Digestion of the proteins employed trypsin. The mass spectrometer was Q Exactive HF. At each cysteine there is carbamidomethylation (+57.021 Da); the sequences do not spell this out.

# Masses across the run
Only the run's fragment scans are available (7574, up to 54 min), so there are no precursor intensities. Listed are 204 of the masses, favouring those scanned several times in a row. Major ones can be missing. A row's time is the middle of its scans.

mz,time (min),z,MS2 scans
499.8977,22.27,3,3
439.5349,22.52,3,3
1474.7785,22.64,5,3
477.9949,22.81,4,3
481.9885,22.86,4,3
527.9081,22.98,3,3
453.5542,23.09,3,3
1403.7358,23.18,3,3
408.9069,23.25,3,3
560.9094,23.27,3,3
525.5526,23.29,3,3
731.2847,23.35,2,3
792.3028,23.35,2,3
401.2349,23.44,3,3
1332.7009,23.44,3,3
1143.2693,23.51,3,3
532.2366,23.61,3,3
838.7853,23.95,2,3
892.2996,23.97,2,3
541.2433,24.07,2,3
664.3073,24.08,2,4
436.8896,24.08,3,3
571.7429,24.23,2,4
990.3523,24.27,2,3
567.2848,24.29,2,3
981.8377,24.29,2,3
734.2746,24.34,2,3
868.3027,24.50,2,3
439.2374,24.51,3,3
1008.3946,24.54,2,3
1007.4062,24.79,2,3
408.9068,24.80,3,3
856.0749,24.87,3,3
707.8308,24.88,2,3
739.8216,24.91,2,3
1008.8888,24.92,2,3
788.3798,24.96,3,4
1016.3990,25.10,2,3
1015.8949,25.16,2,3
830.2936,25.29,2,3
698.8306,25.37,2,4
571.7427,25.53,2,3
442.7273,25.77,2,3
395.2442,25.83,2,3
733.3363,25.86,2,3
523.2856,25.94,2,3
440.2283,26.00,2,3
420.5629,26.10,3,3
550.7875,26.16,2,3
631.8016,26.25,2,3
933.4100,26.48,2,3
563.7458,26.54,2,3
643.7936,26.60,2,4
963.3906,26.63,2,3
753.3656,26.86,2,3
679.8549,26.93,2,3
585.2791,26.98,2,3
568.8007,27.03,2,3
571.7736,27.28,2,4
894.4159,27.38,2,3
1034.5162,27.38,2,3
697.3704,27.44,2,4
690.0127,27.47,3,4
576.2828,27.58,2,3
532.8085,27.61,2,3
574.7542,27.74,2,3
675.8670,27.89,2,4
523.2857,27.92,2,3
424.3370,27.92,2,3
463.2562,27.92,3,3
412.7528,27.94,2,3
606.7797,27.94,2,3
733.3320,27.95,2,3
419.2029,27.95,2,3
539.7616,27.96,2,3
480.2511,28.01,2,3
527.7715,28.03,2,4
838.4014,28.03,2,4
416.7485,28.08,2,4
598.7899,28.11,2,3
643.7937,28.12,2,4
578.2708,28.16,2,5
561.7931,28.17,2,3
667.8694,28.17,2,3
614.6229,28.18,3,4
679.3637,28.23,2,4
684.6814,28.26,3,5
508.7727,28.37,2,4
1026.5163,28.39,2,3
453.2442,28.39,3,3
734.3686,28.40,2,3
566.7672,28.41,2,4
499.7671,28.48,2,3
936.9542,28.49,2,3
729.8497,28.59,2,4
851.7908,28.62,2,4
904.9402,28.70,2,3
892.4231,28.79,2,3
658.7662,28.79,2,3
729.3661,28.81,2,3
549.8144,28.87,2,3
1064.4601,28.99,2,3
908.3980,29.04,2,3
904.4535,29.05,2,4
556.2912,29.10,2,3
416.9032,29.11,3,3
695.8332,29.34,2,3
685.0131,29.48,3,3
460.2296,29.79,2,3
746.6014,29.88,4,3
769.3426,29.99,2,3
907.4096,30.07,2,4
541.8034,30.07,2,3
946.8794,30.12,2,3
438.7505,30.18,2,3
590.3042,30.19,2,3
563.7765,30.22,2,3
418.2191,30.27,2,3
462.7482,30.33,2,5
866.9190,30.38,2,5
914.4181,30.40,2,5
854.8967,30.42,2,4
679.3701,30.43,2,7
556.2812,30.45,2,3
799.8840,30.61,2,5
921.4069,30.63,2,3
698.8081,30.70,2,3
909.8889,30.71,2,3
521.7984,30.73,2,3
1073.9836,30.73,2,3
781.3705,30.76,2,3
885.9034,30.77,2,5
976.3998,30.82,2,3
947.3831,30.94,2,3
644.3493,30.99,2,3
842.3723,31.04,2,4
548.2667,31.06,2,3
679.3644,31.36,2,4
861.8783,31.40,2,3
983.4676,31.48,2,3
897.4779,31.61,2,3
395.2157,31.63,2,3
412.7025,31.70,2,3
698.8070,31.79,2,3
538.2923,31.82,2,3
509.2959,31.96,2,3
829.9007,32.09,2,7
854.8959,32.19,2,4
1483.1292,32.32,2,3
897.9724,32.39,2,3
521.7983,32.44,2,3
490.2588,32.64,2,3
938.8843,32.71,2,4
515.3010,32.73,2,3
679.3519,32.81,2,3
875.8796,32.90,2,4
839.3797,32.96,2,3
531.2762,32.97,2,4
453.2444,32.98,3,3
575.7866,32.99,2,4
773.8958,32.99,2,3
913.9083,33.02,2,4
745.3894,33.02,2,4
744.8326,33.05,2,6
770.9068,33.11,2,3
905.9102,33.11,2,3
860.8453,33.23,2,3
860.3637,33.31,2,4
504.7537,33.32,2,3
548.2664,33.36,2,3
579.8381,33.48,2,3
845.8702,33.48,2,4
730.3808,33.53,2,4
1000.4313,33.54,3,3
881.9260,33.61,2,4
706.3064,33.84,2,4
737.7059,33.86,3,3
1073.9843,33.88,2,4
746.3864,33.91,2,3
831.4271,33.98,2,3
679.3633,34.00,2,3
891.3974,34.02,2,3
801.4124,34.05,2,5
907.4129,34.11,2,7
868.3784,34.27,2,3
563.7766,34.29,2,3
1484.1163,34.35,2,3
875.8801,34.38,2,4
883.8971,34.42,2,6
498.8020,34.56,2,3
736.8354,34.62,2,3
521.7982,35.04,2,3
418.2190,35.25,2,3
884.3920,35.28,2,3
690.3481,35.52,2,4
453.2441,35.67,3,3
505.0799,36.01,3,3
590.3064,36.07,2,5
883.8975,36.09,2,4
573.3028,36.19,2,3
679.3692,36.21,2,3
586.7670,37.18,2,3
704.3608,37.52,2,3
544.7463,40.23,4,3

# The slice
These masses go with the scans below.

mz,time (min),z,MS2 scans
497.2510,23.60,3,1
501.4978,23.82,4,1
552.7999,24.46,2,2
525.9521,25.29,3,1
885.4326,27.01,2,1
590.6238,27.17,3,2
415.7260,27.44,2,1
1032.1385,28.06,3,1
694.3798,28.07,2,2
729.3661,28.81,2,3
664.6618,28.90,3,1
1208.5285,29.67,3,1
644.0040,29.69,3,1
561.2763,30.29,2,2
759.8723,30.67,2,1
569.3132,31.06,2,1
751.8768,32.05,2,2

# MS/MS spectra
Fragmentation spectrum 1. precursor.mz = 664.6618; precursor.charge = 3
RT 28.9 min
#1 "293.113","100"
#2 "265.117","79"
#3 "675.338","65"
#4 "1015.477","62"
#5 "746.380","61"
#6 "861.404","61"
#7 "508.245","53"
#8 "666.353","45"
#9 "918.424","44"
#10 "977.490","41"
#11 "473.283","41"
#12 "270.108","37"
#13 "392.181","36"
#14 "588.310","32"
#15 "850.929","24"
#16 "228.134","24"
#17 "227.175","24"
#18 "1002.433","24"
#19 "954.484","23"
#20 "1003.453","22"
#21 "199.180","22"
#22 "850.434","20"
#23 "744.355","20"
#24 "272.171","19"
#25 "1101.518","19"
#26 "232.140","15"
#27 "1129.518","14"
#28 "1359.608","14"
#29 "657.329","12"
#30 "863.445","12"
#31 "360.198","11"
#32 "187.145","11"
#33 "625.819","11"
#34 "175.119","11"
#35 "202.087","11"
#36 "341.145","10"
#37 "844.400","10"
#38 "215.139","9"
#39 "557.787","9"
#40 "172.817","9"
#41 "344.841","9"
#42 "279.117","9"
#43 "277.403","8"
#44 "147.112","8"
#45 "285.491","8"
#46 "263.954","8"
Potential peptides:
* YEVLKTENPGDASDLQGR (confidence 99%)
What each peak is:
175.119 → y1
232.140 → y2
265.117 → a2
270.108 → internal PGD
293.113 → b2
341.145 → internal ENP
360.198 → y3
392.181 → b3
473.283 → y4
508.245 → y10^2
588.310 → y5
657.329 → y6-H2O
675.338 → y6
744.355 → y14^2
746.380 → y7
850.434 → y16^2
850.929 → y16^2 13C
861.404 → y8
863.445 → b7
918.424 → y9
977.490 → b8
1015.477 → y10
1129.518 → y11
1359.608 → y13

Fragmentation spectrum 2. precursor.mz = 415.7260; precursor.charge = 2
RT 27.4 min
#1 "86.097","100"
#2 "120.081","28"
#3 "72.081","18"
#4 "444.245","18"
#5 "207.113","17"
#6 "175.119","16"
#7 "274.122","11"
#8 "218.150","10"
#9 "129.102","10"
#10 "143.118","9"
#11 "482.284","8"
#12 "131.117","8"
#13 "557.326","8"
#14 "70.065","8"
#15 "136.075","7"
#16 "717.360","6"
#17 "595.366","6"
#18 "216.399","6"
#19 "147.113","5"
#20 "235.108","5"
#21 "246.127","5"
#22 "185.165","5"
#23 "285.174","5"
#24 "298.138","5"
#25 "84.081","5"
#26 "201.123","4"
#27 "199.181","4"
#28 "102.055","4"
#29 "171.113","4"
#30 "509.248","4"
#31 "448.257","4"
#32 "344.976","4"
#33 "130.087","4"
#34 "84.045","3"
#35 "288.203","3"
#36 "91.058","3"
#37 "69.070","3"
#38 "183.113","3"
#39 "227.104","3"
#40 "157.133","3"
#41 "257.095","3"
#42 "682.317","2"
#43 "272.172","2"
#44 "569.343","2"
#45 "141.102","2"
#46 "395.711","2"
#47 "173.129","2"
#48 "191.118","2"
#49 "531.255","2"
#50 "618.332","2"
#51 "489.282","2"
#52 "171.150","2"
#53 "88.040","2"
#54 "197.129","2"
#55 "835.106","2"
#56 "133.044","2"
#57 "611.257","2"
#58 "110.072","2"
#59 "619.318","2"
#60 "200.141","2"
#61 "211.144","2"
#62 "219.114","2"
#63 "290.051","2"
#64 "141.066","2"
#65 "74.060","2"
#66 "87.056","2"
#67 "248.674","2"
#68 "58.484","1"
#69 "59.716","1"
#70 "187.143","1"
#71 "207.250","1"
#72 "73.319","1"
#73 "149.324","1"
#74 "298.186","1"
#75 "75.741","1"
Potential peptides:
* ICLPEAK (confidence 98%)
What each peak is:
70.065 → immonium P
84.045 → immonium E-H2O
84.081 → immonium K-NH3
86.097 → immonium L/I
102.055 → immonium E
129.102 → y1-H2O
130.087 → y1-NH3
133.044 → immonium C(cam)
147.113 → y1
200.141 → y2-H2O
201.123 → y2-NH3
211.144 → internal LP
218.150 → y2
227.104 → internal PE
246.127 → a2
274.122 → b2
298.138 → internal PEA
444.245 → y4
557.326 → y5
717.360 → y6

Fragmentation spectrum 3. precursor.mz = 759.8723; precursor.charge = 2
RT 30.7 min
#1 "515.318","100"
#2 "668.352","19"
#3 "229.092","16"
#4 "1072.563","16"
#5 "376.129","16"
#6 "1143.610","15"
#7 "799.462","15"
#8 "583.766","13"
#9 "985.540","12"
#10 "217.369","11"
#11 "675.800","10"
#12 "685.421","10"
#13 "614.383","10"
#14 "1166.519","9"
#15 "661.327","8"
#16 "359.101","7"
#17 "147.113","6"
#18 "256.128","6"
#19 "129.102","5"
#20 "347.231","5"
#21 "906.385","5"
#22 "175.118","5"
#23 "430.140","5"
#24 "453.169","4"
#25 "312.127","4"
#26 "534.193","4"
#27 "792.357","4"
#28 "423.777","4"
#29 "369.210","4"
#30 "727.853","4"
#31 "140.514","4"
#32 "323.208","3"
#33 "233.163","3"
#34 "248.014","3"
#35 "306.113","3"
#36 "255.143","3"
Potential peptides:
* NNM[Oxidation]ASWNAVPASIK (confidence 99%)
What each peak is:
129.102 → y1-H2O
147.113 → y1
229.092 → b2
256.128 → internal PAS
306.113 → internal M[Oxidation]AS
312.127 → b3-CH4SO
347.231 → y3
359.101 → b3-NH3
369.210 → internal PASI
376.129 → b3
430.140 → b4-NH3
515.318 → y5
534.193 → b5
614.383 → y6
685.421 → y7
799.462 → y8
985.540 → y9
1072.563 → y10
1143.610 → y11

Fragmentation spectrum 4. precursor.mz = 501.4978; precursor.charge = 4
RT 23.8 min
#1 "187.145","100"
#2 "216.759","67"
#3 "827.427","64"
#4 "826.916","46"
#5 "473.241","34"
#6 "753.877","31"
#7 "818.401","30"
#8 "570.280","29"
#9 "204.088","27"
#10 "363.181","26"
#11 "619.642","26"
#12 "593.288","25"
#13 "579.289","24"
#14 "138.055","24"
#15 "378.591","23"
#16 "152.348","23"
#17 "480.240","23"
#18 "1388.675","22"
Potential peptides: not identified

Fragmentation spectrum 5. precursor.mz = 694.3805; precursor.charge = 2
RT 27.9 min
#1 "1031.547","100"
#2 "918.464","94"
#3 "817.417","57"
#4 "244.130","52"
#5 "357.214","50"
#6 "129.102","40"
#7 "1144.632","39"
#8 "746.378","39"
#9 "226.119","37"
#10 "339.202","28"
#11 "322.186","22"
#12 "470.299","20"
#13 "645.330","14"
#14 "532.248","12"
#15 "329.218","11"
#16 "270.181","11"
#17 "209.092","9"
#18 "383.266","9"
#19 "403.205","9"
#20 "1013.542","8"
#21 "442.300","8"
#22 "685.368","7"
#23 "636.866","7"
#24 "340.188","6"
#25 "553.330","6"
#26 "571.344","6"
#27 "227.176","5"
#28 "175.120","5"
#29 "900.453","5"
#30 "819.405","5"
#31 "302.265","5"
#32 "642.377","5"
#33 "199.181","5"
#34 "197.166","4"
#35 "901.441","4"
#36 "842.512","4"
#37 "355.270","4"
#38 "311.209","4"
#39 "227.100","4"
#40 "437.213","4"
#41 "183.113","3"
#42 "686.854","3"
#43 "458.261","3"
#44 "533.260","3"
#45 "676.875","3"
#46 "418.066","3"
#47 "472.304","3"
Potential peptides:
* DKILTATIENNR (confidence 99%)
What each peak is:
175.120 → y1
199.181 → internal IL-CO
226.119 → b2-H2O
227.100 → b2-NH3
227.176 → internal IL
244.130 → b2
329.218 → a3
339.202 → b3-H2O
340.188 → b3-NH3
355.270 → internal KIL
357.214 → b3
403.205 → y3
442.300 → a4
470.299 → b4
532.248 → y4
553.330 → b5-H2O
571.344 → b5
636.866 → y11^2
642.377 → b6
645.330 → y5
685.368 → precursor-H2O^2
746.378 → y6
817.417 → y7
900.453 → y8-H2O
901.441 → y8-NH3
918.464 → y8
1013.542 → y9-H2O
1031.547 → y9
1144.632 → y10

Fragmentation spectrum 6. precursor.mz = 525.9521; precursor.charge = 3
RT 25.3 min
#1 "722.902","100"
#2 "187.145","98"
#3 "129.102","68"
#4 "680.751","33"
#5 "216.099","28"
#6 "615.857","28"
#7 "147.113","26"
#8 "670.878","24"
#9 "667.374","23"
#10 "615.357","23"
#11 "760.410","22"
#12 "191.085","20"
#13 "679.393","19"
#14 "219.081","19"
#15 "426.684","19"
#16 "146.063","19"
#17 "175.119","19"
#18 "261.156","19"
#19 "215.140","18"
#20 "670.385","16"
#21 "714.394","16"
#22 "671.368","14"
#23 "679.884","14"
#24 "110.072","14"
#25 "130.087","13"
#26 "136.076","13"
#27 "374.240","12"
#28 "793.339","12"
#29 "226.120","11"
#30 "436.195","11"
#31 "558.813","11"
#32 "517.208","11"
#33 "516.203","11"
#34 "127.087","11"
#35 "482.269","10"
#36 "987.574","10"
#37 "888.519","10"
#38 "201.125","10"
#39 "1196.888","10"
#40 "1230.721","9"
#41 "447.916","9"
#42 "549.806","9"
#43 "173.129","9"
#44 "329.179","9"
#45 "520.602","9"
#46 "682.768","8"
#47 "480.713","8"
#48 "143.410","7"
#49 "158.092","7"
Potential peptides:
* MSQLEVKEKELNK (confidence 99%)
What each peak is:
129.102 → y1-H2O
130.087 → y1-NH3
147.113 → y1
191.085 → a2
219.081 → b2
261.156 → y2
329.179 → internal SQL
374.240 → y3
482.269 → y12^3
549.806 → y9-H2O^2
558.813 → y9^2
615.357 → y10^2
615.857 → y10^2 13C
670.385 → y11-H2O^2
670.878 → y11-NH3^2
679.393 → y11^2
714.394 → y12-NH3^2
722.902 → y12^2
760.410 → y6
888.519 → y7
987.574 → y8

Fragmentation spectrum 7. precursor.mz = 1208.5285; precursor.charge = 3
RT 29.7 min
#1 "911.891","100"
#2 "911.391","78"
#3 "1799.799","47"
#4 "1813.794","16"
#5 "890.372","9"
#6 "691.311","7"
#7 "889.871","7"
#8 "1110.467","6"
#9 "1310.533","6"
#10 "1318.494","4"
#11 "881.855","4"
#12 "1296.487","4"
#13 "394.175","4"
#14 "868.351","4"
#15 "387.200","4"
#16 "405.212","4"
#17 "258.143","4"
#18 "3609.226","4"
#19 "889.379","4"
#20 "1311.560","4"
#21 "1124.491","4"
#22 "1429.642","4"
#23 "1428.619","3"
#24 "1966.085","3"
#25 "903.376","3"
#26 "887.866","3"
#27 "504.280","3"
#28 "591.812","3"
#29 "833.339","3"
Potential peptides: no peptide assigned

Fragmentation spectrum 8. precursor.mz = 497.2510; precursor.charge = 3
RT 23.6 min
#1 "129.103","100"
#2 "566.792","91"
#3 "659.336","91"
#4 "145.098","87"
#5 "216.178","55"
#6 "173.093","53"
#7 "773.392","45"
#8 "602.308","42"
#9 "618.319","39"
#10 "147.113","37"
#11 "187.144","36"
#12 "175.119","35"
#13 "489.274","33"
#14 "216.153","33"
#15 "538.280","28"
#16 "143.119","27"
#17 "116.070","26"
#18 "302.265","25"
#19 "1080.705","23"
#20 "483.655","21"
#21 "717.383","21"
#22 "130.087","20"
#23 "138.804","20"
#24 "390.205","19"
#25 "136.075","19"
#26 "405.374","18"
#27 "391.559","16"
Potential peptides:
* TANAGPPRPSSSGYK (confidence 90%)
What each peak is:
129.103 → y1-H2O
130.087 → y1-NH3
136.075 → immonium Y
145.098 → a2
147.113 → y1
173.093 → b2
538.280 → y10^2
566.792 → y11^2
602.308 → y12^2
659.336 → y13^2

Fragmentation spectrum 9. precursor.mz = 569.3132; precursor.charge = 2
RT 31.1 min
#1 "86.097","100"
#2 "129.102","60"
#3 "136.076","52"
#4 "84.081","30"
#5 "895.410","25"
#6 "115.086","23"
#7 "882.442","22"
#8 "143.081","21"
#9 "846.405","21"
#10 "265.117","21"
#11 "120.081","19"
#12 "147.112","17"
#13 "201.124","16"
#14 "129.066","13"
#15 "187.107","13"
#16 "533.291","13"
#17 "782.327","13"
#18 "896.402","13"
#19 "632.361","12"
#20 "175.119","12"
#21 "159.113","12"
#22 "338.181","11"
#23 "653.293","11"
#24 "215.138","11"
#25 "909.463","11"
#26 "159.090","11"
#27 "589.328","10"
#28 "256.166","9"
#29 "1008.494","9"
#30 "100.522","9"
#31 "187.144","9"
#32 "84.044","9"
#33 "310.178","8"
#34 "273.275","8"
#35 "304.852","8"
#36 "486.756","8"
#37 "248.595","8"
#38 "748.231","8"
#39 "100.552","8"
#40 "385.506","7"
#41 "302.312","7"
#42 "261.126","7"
Potential peptides:
* AALSYVSEIGK (confidence 75%)
What each peak is:
84.044 → immonium E-H2O
84.081 → immonium K-NH3
86.097 → immonium L/I
115.086 → a2
129.102 → y1-H2O
136.076 → immonium Y
143.081 → b2
147.112 → y1
187.107 → y2-NH3
256.166 → b3
533.291 → y5
632.361 → y6

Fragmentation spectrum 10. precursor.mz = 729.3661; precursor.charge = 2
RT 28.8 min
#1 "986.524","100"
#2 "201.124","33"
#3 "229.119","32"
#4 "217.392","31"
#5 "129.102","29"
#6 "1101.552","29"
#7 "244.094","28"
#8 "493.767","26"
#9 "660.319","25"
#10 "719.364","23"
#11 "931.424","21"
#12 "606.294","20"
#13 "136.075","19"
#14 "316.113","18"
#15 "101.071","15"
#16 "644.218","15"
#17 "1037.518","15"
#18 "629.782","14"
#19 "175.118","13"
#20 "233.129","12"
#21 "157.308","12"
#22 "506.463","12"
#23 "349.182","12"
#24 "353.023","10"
Potential peptides:
* VEQDPGLLQESSR (confidence 99%)
What each peak is:
101.071 → immonium Q
175.118 → y1
201.124 → a2
229.119 → b2
244.094 → internal QD
349.182 → y3
493.767 → y9^2
719.364 → y6
986.524 → y9
1101.552 → y10

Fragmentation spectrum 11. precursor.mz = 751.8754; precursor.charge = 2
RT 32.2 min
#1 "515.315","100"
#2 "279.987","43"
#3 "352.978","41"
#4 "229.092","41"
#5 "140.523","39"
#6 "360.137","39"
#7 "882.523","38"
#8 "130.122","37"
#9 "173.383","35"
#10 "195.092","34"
Relative to scan 3, the neutral mass is about 15.99 Da lighter. Recurring here: that scan's b2 and y5. Shifted by that mass: that scan's b3 to 360.137.
Potential peptides:
* NNMASWNAVPASIK (confidence 60%)
What each peak is:
229.092 → b2
360.137 → b3
515.315 → y5

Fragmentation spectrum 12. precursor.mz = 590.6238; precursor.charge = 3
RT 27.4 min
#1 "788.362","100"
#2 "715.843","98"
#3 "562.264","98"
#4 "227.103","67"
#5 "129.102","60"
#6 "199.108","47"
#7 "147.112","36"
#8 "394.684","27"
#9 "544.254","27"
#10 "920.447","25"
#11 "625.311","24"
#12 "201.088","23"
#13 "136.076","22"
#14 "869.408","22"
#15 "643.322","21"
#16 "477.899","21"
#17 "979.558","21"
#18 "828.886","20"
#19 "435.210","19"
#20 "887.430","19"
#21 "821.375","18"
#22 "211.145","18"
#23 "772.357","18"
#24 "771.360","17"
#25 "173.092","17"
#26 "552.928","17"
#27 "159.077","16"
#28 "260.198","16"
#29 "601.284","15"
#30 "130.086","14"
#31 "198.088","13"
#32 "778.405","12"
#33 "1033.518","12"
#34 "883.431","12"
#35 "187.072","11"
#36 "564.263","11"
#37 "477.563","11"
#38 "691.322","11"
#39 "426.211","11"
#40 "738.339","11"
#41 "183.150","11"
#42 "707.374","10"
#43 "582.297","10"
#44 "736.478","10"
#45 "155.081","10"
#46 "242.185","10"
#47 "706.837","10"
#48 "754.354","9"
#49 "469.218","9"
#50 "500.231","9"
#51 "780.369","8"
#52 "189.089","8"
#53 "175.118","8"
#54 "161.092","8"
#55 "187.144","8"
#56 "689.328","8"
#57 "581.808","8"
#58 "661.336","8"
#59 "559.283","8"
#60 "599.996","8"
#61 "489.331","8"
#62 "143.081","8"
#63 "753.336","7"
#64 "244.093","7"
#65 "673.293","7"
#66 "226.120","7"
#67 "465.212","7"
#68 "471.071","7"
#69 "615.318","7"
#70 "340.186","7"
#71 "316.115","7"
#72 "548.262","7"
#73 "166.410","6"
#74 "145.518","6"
Potential peptides:
* IPEPGCTKVPEPGCTK (confidence 99%)
What each peak is:
129.102 → y1-H2O
130.086 → y1-NH3
147.112 → y1
155.081 → internal PG
183.150 → a2
199.108 → internal PE-CO
211.145 → b2
227.103 → internal PE
340.186 → b3
394.684 → y7^2
435.210 → y8-H2O^2
465.212 → y4
477.563 → y13^3
544.254 → y5-H2O
552.928 → y15^3
562.264 → y5
643.322 → internal PGCTKV
673.293 → y6-H2O
706.837 → y13-H2O^2
715.843 → y13^2
753.336 → b14-NH3^2
771.360 → y14-H2O^2
780.369 → y14^2
788.362 → y7
828.886 → y15^2
869.408 → y8-H2O
883.431 → b8
887.430 → y8

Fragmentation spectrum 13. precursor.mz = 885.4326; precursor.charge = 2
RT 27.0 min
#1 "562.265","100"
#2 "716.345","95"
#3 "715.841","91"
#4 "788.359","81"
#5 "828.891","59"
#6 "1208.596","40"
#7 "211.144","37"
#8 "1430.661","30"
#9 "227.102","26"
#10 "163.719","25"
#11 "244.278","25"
Same neutral mass as scan 12, in a different charge state and at about the same time. Shared peaks include that scan's b2, y5, y7, y13^2 and y15^2.
Potential peptides:
* IPEPGCTKVPEPGCTK (confidence 90%)
What each peak is:
211.144 → b2
227.102 → internal PE
562.265 → y5
715.841 → y13^2
716.345 → y13^2 13C
788.359 → y7
828.891 → y15^2
1208.596 → b11

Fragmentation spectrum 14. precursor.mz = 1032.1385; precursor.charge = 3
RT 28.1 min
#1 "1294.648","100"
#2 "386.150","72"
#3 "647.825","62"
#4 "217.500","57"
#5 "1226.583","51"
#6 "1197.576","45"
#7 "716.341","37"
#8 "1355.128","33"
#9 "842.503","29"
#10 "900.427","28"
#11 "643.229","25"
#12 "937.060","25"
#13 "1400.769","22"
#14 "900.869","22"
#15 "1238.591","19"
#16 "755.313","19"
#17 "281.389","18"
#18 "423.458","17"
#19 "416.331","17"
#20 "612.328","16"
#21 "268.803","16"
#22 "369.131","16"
Potential peptides:
* CPQPCPPQQCQQKYPPVTPSPPCQSK (confidence 60%)
What each peak is:
386.150 → b3
643.229 → b5
647.825 → y12^2
716.341 → y6
900.427 → y8
900.869 → b14^2
1197.576 → y11
1226.583 → y21^2
1294.648 → y12
1355.128 → y23^2

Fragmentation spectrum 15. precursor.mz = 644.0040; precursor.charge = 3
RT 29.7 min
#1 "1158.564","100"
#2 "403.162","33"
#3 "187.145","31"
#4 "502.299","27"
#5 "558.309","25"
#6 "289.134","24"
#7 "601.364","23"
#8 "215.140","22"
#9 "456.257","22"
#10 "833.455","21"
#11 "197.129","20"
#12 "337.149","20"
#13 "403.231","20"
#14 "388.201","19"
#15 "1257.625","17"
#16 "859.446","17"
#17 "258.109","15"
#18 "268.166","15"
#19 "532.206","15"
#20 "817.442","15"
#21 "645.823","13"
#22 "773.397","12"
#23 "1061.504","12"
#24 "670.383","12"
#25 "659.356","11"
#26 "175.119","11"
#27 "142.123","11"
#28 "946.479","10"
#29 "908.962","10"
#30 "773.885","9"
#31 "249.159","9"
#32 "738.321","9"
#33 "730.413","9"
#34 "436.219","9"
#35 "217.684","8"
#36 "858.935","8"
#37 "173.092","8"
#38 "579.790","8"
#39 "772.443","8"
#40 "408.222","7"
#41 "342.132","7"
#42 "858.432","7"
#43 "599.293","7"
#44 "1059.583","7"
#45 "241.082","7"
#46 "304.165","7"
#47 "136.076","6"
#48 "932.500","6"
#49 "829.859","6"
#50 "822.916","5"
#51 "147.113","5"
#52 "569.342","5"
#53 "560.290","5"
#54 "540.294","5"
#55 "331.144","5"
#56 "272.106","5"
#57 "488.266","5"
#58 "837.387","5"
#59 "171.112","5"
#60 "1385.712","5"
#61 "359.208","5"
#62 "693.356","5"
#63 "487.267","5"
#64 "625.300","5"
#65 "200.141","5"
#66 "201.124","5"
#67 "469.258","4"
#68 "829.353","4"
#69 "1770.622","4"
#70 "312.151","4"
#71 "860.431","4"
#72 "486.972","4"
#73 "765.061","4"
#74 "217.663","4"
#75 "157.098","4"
Potential peptides:
* ITAVCKVPDESEVVVER (confidence 99%)
What each peak is:
171.112 → internal AV
173.092 → internal TA
175.119 → y1
187.145 → a2
197.129 → b2-H2O
215.140 → b2
268.166 → b3-H2O
289.134 → internal CK
304.165 → y2
331.144 → internal AVC
342.132 → internal PDE
388.201 → internal VCK
403.231 → y3
487.267 → internal VCKV
502.299 → y4
579.790 → y10^2
601.364 → y5
693.356 → y12^2
730.413 → y6
772.443 → b7
773.397 → y13^2
817.442 → y7
822.916 → y14^2
858.432 → y15^2
858.935 → y15^2 13C
908.962 → y16^2
946.479 → y8
1061.504 → y9
1158.564 → y10
1257.625 → y11
1385.712 → y12

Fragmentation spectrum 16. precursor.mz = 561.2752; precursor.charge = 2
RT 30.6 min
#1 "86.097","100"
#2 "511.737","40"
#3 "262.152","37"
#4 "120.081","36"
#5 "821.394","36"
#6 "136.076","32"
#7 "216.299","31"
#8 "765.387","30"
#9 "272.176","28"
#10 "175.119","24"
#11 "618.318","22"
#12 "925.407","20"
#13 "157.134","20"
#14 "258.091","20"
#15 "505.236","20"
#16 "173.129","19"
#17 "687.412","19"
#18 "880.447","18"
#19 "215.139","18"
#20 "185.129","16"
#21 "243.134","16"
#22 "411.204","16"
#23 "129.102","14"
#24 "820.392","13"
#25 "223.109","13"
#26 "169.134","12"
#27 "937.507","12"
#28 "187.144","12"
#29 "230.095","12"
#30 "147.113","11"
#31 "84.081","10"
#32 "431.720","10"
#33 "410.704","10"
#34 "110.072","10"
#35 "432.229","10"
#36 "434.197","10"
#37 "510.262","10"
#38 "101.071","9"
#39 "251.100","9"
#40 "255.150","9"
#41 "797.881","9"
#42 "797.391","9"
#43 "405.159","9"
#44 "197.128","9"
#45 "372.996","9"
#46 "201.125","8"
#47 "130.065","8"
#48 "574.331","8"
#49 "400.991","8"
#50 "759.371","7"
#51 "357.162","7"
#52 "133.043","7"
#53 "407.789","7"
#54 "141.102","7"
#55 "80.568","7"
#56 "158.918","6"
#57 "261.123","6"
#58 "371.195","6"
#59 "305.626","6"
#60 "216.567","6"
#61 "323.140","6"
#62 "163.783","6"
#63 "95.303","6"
Potential peptides:
* VPCFLAGDSR (confidence 99%)
What each peak is:
86.097 → immonium L/I
120.081 → immonium F
133.043 → immonium C(cam)
169.134 → a2
175.119 → y1
197.128 → b2
262.152 → y2
357.162 → b3
405.159 → internal PCF
434.197 → y4
505.236 → y5
511.737 → y9^2
618.318 → y6
765.387 → y7
925.407 → y8

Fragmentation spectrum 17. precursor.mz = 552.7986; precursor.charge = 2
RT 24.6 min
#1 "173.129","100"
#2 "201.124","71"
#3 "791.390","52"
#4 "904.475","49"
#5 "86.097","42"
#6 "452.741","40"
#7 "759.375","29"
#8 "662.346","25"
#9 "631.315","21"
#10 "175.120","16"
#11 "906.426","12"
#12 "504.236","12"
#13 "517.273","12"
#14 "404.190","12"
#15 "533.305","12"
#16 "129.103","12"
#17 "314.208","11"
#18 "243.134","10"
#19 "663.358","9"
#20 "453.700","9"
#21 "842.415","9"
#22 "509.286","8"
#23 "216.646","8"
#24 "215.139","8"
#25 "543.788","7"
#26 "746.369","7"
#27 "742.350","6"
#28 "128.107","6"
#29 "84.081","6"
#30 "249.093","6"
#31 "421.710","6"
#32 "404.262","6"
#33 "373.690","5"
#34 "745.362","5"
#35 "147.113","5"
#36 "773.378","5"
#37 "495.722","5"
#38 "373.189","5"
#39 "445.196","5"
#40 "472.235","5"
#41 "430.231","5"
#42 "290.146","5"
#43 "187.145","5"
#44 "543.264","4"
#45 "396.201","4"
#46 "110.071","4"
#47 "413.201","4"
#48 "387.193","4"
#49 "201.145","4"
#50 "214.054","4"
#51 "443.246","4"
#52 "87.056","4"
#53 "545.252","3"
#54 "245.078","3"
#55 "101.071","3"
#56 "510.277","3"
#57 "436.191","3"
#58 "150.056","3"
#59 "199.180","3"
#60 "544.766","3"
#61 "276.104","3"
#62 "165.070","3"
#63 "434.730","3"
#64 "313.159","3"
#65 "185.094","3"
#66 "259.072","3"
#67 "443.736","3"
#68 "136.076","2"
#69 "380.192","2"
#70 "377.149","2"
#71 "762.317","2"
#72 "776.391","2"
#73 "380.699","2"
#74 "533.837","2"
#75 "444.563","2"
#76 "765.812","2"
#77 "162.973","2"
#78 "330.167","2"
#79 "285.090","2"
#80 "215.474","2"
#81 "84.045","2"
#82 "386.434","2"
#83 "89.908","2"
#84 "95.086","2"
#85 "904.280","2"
Potential peptides:
* SLLEEERTK (confidence 99%)
What each peak is:
84.045 → immonium E-H2O
84.081 → immonium K-NH3
86.097 → immonium L/I
129.103 → y1-H2O
147.113 → y1
173.129 → a2
201.124 → b2
215.139 → internal LE-CO
243.134 → internal LE
314.208 → b3
387.193 → y6-H2O^2
396.201 → y6^2
404.262 → y3
443.246 → b4
443.736 → y7-H2O^2
452.741 → y7^2
509.286 → y8^2
533.305 → y4
543.788 → precursor-H2O^2
662.346 → y5
773.378 → y6-H2O
791.390 → y6
904.475 → y7
Apparently also in the isolation window: VTM[Oxidation]QNLNDR, 2+, precursor 553.77. Ions: y1 175.120, y2 290.146, y3 404.190, y4 517.273, y5 631.315, y6 759.375

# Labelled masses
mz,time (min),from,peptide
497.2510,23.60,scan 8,TANAGPPRPSSSGYK
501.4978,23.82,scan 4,unassigned
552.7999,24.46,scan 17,SLLEEERTK
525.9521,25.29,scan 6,MSQLEVKEKELNK
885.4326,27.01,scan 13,IPEPGCTKVPEPGCTK
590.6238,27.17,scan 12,IPEPGCTKVPEPGCTK
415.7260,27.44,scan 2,ICLPEAK
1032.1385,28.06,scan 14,CPQPCPPQQCQQKYPPVTPSPPCQSK (uncertain)
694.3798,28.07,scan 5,DKILTATIENNR
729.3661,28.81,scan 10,VEQDPGLLQESSR
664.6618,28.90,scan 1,YEVLKTENPGDASDLQGR
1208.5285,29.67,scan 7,unassigned
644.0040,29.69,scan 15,ITAVCKVPDESEVVVER
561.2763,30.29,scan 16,VPCFLAGDSR
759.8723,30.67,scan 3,NNM[Oxidation]ASWNAVPASIK
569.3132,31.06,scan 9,AALSYVSEIGK (uncertain)
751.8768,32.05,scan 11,NNMASWNAVPASIK (uncertain)